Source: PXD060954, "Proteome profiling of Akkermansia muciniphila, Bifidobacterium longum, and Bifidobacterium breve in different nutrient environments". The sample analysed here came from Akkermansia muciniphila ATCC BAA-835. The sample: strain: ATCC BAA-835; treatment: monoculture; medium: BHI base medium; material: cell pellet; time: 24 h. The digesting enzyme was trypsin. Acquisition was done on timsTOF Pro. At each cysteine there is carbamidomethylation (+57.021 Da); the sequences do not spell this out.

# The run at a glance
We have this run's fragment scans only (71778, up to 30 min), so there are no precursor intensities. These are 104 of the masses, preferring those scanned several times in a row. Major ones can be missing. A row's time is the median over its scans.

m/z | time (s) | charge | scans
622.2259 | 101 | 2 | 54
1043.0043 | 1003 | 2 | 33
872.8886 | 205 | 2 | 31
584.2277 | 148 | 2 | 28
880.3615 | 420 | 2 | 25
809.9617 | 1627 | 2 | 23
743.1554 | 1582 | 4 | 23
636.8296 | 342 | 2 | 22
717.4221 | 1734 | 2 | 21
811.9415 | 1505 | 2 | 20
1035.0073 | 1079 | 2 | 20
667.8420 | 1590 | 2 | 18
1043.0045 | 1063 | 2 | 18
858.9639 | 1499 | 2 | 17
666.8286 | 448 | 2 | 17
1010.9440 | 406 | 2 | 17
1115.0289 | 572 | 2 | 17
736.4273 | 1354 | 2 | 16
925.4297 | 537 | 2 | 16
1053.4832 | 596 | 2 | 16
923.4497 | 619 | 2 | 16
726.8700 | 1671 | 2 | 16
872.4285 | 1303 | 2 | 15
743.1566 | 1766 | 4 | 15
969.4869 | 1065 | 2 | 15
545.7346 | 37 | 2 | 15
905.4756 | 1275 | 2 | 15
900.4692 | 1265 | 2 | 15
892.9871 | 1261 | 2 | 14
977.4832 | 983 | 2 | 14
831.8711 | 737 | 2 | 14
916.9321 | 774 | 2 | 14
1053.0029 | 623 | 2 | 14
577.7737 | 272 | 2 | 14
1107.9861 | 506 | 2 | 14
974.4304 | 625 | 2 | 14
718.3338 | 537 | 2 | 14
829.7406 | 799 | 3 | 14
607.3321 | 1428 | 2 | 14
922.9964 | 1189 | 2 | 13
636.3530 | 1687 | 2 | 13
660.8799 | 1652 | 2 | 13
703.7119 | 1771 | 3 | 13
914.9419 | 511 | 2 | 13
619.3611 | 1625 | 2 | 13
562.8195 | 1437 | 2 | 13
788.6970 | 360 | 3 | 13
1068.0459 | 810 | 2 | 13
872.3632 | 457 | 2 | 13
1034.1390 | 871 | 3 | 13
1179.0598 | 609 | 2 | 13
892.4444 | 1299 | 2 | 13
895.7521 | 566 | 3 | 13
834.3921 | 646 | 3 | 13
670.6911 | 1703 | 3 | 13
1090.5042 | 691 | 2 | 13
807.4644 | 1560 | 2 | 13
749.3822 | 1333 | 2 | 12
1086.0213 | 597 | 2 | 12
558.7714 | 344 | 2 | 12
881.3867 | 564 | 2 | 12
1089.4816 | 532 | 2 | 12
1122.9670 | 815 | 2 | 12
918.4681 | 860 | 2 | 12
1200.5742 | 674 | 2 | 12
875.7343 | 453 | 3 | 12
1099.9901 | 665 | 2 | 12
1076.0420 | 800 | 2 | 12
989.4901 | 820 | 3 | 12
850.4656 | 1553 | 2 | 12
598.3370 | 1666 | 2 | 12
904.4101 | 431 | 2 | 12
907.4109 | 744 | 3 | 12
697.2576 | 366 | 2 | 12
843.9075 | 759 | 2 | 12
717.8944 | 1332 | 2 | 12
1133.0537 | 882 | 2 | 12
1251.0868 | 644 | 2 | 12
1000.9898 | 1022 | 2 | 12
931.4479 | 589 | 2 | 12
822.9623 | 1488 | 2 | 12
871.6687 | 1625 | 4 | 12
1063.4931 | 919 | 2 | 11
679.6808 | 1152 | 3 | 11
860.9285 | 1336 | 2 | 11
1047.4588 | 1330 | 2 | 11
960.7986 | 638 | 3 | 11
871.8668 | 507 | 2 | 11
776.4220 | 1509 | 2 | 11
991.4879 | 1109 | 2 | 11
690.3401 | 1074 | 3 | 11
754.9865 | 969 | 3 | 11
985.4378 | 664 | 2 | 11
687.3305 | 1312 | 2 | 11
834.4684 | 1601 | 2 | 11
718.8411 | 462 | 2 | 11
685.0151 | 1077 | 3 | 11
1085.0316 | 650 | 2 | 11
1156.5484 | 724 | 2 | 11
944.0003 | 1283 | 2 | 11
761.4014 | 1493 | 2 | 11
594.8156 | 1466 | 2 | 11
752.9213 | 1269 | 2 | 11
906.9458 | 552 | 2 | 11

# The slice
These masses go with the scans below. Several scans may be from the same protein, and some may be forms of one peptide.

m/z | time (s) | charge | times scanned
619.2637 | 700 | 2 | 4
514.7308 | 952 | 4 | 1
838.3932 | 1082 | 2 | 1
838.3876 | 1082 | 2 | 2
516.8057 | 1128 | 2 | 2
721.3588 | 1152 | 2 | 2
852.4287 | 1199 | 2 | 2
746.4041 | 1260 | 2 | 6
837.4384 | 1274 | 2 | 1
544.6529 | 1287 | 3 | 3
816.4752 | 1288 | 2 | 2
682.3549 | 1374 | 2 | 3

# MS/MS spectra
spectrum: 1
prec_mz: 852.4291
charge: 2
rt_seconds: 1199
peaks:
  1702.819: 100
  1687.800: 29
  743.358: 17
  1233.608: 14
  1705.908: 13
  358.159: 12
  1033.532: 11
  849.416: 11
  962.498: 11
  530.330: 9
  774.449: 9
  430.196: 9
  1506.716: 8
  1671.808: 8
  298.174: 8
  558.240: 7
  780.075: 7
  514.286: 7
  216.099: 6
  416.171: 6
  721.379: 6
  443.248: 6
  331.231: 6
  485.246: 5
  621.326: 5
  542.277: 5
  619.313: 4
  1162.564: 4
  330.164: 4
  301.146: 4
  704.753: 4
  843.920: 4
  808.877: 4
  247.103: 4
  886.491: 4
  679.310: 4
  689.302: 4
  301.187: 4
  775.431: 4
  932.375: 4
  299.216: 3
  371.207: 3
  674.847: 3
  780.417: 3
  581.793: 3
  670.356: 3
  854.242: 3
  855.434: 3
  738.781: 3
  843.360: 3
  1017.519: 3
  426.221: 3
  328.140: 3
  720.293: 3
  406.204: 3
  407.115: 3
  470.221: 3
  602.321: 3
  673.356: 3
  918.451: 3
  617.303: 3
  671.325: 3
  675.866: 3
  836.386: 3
Leading candidate: LDEIAEALETNVQMK
Confidence: 0.99
Competing matches: none
Assigned peaks:
406.20 → y3+
619.31 → y5+
849.42 → y7+
962.50 → y8+
1033.53 → y9+
1162.56 → y10+
581.79 → y10++
1233.61 → y11+
617.30 → y11++
358.16 → b3+
542.28 → b5+
671.33 → b6+
855.43 → b8+
330.16 → a3+
514.29 → a5+
843.92 → prec-NH3++
Looks chimeric with: AQTDLCNELMAQALK (2+, m/z 853.41): y3+ 331.23, y5+ 530.33, y7+ 774.45, b8+ 932.38, y13+ 1506.72

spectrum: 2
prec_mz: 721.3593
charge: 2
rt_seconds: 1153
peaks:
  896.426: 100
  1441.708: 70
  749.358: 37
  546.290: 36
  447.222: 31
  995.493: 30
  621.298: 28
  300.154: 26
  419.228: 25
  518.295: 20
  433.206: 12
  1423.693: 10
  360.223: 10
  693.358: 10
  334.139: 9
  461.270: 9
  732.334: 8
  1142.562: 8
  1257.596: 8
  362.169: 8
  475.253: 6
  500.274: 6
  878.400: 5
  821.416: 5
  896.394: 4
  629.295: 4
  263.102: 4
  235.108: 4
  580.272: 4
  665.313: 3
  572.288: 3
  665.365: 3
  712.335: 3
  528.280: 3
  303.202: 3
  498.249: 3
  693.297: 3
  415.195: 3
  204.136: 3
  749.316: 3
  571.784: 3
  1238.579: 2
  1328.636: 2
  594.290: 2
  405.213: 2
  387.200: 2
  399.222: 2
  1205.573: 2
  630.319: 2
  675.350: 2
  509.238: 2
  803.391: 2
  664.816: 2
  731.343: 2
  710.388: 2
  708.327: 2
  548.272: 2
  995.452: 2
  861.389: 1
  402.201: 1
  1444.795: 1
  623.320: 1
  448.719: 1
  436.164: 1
Leading candidate: LADFVFQCTGVGK
Confidence: 0.99
Competing matches: none
Assigned peaks:
204.14 → y2+
303.20 → y3+
360.22 → y4+
461.27 → y5+
621.30 → y6+
749.36 → y7+
896.43 → y8+
448.72 → y8++
995.49 → y9+
498.25 → y9++
1142.56 → y10+
571.78 → y10++
1257.60 → y11+
629.30 → y11++
1328.64 → y12+
664.82 → y12++
300.15 → b3+
447.22 → b4+
546.29 → b5+
693.36 → b6+
821.42 → b7+
1238.58 → b11+
731.34 → y7-H2O+
732.33 → y7-NH3+
528.28 → b5-H2O+
675.35 → b6-H2O+
419.23 → a4+
518.30 → a5+
665.37 → a6+
1441.71 → prec+
235.11 → int DF-CO
263.10 → int DF
334.14 → int ADF
362.17 → int DFV
433.21 → int ADFV
436.16 → int FQC
509.24 → int DFVF
572.29 → y10++ isotope

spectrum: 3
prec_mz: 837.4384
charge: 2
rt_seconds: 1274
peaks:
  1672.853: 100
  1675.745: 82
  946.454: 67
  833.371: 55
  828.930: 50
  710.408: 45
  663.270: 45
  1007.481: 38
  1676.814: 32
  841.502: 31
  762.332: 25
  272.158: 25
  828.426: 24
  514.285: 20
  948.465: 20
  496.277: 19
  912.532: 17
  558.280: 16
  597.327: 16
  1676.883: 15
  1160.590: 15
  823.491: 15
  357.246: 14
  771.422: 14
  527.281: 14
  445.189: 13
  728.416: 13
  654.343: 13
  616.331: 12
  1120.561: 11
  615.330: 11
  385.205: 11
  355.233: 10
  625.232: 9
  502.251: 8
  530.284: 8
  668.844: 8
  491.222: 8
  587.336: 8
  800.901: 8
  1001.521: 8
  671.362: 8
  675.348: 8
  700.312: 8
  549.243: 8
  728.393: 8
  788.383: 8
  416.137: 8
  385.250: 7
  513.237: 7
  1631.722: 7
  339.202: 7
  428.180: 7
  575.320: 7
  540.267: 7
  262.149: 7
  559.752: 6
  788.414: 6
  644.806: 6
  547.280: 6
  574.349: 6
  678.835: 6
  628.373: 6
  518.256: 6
Leading candidate: TLGIETIIAVDGNDSR
Confidence: 0.99
Competing matches: none
Assigned peaks:
262.15 → y2+
491.22 → y4+
663.27 → y6+
762.33 → y7+
833.37 → y8+
946.45 → y9+
530.28 → y10++
1160.59 → y11+
272.16 → b3+
385.25 → b4+
514.29 → b5+
615.33 → b6+
728.42 → b7+
841.50 → b8+
912.53 → b9+
496.28 → b5-H2O+
597.33 → b6-H2O+
710.41 → b7-H2O+
823.49 → b8-H2O+
357.25 → a4+
587.34 → a6+
828.43 → prec-H2O++
828.93 → prec-NH3++

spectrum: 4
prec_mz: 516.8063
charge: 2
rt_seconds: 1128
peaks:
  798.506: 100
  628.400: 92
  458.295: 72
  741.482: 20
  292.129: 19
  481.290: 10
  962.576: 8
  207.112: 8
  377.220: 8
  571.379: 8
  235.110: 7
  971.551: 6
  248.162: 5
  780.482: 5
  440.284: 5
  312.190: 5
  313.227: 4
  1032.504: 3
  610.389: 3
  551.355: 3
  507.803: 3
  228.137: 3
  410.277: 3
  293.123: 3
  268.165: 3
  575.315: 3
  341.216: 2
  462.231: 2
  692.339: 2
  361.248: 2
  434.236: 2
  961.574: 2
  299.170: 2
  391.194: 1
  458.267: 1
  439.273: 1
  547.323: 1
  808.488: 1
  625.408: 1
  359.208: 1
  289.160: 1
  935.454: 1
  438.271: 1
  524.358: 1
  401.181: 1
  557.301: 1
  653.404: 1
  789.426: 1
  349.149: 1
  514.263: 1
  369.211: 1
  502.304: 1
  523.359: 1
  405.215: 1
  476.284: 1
Leading candidate: AYGIGLPLTK
Confidence: 0.99
Competing matches: none
Assigned peaks:
248.16 → y2+
361.25 → y3+
458.30 → y4+
571.38 → y5+
628.40 → y6+
741.48 → y7+
798.51 → y8+
961.57 → y9+
481.29 → y9++
235.11 → b2+
292.13 → b3+
405.22 → b4+
462.23 → b5+
575.32 → b6+
440.28 → y4-H2O+
610.39 → y6-H2O+
780.48 → y8-H2O+
557.30 → b6-H2O+
207.11 → a2+
377.22 → a4+
434.24 → a5+
547.32 → a6+
507.80 → prec-H2O++
268.17 → int GLP
312.19 → int PLT
341.22 → int GIGL
391.19 → int YGIG

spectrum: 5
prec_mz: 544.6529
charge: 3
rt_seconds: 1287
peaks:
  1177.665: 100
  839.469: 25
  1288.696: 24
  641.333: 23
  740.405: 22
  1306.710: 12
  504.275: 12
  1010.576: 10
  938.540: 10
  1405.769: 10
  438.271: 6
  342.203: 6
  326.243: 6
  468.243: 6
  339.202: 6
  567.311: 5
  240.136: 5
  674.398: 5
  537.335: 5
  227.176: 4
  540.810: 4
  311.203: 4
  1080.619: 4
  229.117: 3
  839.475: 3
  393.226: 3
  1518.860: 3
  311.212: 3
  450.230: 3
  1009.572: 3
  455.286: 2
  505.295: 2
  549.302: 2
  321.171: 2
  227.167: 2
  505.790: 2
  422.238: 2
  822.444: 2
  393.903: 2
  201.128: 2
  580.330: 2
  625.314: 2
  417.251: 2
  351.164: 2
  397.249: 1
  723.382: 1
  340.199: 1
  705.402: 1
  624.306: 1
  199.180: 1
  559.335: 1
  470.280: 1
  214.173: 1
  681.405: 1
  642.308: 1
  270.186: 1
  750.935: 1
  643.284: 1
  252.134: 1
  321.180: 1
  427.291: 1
Leading candidate: ILVEPAAVVVHSLER
Confidence: 0.99
Competing matches: none
Assigned peaks:
417.25 → y3+
504.28 → y4+
641.33 → y5+
321.17 → y5++
740.41 → y6+
839.48 → y7+
938.54 → y8+
1009.57 → y9+
505.30 → y9++
1080.62 → y10+
540.81 → y10++
1177.67 → y11+
1306.71 → y12+
1405.77 → y13+
1518.86 → y14+
227.18 → b2+
326.24 → b3+
455.29 → b4+
624.31 → y5-NH3+
723.38 → y6-NH3+
822.44 → y7-NH3+
580.33 → y11-H2O++
1288.70 → y12-H2O+
750.94 → y14-H2O++
199.18 → a2+
427.29 → a4+
229.12 → int VE
339.20 → int PAAV
342.20 → int LVE
438.27 → int PAAVV
537.34 → int PAAVVV

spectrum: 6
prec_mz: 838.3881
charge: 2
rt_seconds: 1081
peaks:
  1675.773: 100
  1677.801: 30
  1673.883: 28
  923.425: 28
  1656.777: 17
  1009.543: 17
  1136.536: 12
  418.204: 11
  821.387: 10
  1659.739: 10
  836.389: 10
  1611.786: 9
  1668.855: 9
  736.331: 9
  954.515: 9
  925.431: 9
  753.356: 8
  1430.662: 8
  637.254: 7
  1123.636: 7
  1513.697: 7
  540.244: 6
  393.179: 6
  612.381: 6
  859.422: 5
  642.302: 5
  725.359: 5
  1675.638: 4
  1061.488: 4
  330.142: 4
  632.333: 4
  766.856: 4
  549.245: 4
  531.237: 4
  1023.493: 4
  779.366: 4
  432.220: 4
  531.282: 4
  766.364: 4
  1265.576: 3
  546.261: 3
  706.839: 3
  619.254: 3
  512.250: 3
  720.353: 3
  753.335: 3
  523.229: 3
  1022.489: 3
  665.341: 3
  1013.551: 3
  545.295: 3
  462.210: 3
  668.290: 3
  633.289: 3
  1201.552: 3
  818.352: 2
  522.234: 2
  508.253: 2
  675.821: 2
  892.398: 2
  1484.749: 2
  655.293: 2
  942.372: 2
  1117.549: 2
Leading candidate: GSTFFNVSGM[Oxidation]TLDQR
Confidence: 0.99
Competing matches: none
Assigned peaks:
418.20 → y3+
531.28 → y4+
632.33 → y5+
779.37 → y6+
836.39 → y7+
923.43 → y8+
462.21 → y8++
1022.49 → y9+
1136.54 → y10+
642.30 → y11++
1430.66 → y12+
766.36 → y13++
393.18 → b4+
540.24 → b5+
753.36 → b7+
859.42 → y8-CH4SO+
1265.58 → y11-H2O+
633.29 → y11-H2O++
706.84 → y12-H2O++
1513.70 → y13-H2O+
522.23 → b5-H2O+
637.25 → b6-NH3+
736.33 → b7-NH3+
512.25 → a5+
725.36 → a7+
1675.77 → prec+
508.25 → int FFNV

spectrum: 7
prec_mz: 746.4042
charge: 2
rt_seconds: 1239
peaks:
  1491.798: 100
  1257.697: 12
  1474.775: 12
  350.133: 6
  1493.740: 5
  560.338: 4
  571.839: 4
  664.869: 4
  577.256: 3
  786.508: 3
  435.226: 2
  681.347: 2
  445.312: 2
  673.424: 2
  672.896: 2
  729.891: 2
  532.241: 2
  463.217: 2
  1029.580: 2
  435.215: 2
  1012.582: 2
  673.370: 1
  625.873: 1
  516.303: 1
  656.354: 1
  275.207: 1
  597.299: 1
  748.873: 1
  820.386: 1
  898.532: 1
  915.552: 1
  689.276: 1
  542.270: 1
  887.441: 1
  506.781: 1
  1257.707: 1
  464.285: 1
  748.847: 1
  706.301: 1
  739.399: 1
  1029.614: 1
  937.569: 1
Leading candidate: YADLNELLDAVKK
Confidence: 0.99
Competing matches: none
Assigned peaks:
275.21 → y2+
445.31 → y4+
560.34 → y5+
673.42 → y6+
786.51 → y7+
915.55 → y8+
1029.58 → y9+
571.84 → y10++
1257.71 → y11+
664.87 → y12++
350.13 → b3+
463.22 → b4+
577.26 → b5+
706.30 → b6+
898.53 → y8-NH3+
506.78 → y9-NH3++
656.35 → y12-NH3++
689.28 → b6-NH3+
1491.80 → prec+

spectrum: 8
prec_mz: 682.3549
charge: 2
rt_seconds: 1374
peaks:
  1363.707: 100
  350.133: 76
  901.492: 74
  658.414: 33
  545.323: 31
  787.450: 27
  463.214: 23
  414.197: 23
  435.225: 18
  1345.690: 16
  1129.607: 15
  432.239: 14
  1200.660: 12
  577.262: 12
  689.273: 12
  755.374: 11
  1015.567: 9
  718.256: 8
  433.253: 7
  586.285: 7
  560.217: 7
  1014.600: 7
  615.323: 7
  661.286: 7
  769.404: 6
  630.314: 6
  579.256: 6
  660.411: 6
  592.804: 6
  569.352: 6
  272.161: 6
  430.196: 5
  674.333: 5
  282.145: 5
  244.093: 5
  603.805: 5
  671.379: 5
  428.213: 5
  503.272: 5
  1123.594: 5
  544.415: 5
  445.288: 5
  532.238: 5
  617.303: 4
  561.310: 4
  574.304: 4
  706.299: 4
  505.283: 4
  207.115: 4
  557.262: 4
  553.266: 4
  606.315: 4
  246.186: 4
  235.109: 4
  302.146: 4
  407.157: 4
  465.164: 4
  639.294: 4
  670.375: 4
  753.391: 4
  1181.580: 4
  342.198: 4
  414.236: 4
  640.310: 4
Against scan 7, the neutral mass is about 128.10 Da lighter. Shared peaks include that scan's b3+, b4+, b5+ and b6+. Shifted by that mass: scan 7's y5+ to 432.24 (y4+ here), y6+ to 545.32 (y5+ here), y7+ to 658.41 (y6+ here), y8+ to 787.45 (y7+ here), y9+ to 901.49 (y8+ here).
Leading candidate: YADLNELLDAVK
Confidence: 0.99
Competing matches: none
Assigned peaks:
246.19 → y2+
432.24 → y4+
545.32 → y5+
658.41 → y6+
787.45 → y7+
901.49 → y8+
1014.60 → y9+
1129.61 → y10+
1200.66 → y11+
235.11 → b2+
350.13 → b3+
463.21 → b4+
577.26 → b5+
706.30 → b6+
414.24 → y4-H2O+
689.27 → b6-NH3+
207.12 → a2+
435.23 → a4+
1363.71 → prec+
244.09 → int NE
414.20 → int ADLN

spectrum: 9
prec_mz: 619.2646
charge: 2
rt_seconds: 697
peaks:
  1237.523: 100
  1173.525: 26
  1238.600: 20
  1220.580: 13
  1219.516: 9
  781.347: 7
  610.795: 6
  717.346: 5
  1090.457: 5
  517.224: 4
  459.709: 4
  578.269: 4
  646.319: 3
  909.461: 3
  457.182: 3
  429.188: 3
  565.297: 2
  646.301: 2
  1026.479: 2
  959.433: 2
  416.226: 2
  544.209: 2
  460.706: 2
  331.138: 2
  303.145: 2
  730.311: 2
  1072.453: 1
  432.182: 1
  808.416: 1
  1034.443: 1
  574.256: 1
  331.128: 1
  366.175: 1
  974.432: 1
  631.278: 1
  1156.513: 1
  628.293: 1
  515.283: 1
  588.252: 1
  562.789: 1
Leading candidate: unassigned

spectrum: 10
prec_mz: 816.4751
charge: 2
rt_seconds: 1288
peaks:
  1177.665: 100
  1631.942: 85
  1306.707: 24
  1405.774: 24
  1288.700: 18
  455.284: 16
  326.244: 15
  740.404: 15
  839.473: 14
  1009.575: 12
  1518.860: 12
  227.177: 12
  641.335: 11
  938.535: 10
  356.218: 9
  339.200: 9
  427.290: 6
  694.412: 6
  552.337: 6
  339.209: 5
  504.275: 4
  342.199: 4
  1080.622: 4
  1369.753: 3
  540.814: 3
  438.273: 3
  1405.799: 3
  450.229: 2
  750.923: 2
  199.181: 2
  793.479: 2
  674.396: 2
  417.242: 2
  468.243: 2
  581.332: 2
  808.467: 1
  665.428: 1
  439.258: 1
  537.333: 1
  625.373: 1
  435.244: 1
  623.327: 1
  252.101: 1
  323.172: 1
The same neutral mass as scan 5, at another charge and at about the same time. The peaks in common include that scan's y8+, y9+, y10+, y10++, y11+, y12+, y13+ and y14+.
Leading candidate: ILVEPAAVVVHSLER
Confidence: 0.99
Competing matches: none
Assigned peaks:
417.24 → y3+
504.28 → y4+
641.34 → y5+
740.40 → y6+
839.47 → y7+
938.54 → y8+
1009.58 → y9+
1080.62 → y10+
540.81 → y10++
1177.67 → y11+
1306.71 → y12+
1405.77 → y13+
1518.86 → y14+
227.18 → b2+
326.24 → b3+
455.28 → b4+
552.34 → b5+
694.41 → b7+
793.48 → b8+
623.33 → y5-H2O+
1288.70 → y12-H2O+
750.92 → y14-H2O++
199.18 → a2+
427.29 → a4+
1631.94 → prec+
339.20 → int PAAV
342.20 → int LVE
438.27 → int PAAVV

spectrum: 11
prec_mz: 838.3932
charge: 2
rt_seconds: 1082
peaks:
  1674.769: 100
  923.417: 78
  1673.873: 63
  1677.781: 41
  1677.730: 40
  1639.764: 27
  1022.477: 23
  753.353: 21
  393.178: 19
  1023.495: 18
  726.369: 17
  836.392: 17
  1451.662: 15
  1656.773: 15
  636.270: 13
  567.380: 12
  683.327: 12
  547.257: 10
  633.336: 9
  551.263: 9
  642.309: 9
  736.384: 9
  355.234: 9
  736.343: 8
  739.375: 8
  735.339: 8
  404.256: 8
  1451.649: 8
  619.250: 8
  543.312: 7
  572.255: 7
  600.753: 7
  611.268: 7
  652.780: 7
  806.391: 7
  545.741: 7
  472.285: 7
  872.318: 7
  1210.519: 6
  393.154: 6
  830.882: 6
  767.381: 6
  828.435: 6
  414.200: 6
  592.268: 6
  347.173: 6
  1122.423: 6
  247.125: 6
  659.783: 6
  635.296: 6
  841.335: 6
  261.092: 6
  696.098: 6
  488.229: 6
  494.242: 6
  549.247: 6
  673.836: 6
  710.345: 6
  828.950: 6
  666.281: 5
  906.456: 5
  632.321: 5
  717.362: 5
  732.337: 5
Same precursor as scan 6 and at about the same time. The peaks in common include scan 6's b4+, b7+, y7+, y8+, y9+ and y11++.
Leading candidate: GSTFFNVSGM[Oxidation]TLDQR
Confidence: 0.90
Competing matches: none
Assigned peaks:
836.39 → y7+
923.42 → y8+
1022.48 → y9+
642.31 → y11++
393.18 → b4+
753.35 → b7+
636.27 → b6-H2O+
735.34 → b7-H2O+
736.34 → b7-NH3+
806.39 → prec-CH4SO++

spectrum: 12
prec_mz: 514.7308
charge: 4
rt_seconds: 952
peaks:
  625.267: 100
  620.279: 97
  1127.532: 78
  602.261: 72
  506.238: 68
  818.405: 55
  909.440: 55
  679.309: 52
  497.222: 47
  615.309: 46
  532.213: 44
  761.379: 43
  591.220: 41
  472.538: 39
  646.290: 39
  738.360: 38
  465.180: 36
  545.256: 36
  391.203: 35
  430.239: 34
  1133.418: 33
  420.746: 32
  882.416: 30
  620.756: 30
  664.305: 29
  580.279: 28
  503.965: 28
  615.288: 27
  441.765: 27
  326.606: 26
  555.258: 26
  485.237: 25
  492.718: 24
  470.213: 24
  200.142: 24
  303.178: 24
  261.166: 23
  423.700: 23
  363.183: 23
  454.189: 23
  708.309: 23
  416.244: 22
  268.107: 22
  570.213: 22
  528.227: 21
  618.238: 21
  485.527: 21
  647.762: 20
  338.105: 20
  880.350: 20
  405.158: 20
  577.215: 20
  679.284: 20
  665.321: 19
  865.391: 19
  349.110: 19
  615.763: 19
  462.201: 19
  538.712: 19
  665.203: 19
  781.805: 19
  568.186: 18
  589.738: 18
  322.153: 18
Leading candidate: unidentified

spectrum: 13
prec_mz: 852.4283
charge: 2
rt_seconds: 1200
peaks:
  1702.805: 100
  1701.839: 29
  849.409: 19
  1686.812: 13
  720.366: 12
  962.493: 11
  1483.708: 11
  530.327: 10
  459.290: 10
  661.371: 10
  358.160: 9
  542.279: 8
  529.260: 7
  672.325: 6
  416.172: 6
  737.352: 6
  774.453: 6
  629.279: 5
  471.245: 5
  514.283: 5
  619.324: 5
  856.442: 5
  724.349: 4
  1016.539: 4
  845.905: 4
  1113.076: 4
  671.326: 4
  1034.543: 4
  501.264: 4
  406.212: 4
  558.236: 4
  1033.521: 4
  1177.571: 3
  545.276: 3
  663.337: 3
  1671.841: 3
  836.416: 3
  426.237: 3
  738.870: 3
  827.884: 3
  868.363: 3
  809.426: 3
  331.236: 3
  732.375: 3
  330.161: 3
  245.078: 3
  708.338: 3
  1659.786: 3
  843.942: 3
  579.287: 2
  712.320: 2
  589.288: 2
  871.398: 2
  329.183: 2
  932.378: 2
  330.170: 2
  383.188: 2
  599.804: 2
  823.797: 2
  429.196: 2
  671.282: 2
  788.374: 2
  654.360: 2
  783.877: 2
Same precursor as scan 1 and at about the same time. Recurring here: that scan's b3+, b5+, b6+, y3+, y5+, y7+, y8+ and y9+.
Leading candidate: LDEIAEALETNVQMK
Confidence: 0.99
Competing matches: none
Assigned peaks:
406.21 → y3+
619.32 → y5+
720.37 → y6+
849.41 → y7+
962.49 → y8+
1033.52 → y9+
358.16 → b3+
471.25 → b4+
542.28 → b5+
671.33 → b6+
724.35 → b7-H2O+
330.17 → a3+
514.28 → a5+
429.20 → int DEIA
Looks chimeric with: AQTDLCNELMAQALK (2+, m/z 853.41): y4+ 459.29, b5+ 529.26, y5+ 530.33, y6+ 661.37, y7+ 774.45, b8+ 932.38, y10+ 1177.57

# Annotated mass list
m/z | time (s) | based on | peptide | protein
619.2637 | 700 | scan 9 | unlabelled | -
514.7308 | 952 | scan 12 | unlabelled | -
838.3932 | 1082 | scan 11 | GSTFFNVSGM[Oxidation]TLDQR | Alcohol dehydrogenase zinc-binding domain protein (B2UPP7)
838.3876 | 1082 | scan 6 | GSTFFNVSGM[Oxidation]TLDQR | Alcohol dehydrogenase zinc-binding domain protein (B2UPP7)
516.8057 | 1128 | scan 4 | AYGIGLPLTK | Alcohol dehydrogenase zinc-binding domain protein (B2UPP7)
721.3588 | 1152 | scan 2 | LADFVFQCTGVGK | Alcohol dehydrogenase zinc-binding domain protein (B2UPP7)
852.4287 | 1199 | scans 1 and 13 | LDEIAEALETNVQMK | Alcohol dehydrogenase zinc-binding domain protein (B2UPP7)
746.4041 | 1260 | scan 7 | YADLNELLDAVKK | Alcohol dehydrogenase zinc-binding domain protein (B2UPP7)
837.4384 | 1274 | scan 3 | TLGIETIIAVDGNDSR | Alcohol dehydrogenase zinc-binding domain protein (B2UPP7)
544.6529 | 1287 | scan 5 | ILVEPAAVVVHSLER | Alcohol dehydrogenase zinc-binding domain protein (B2UPP7)
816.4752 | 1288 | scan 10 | ILVEPAAVVVHSLER | Alcohol dehydrogenase zinc-binding domain protein (B2UPP7)
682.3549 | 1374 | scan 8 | YADLNELLDAVK | Alcohol dehydrogenase zinc-binding domain protein (B2UPP7)

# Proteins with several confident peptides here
- Scans 1, 2, 3, 4, 5, 6, 7, 8, 10, 11 and 13: 8 peptides of Alcohol dehydrogenase zinc-binding domain protein (Amuc_2116, B2UPP7). These scans cover residues 142-171, 202-217, 235-247, 253-265, 328-337 and 345-359 of its 373 residues.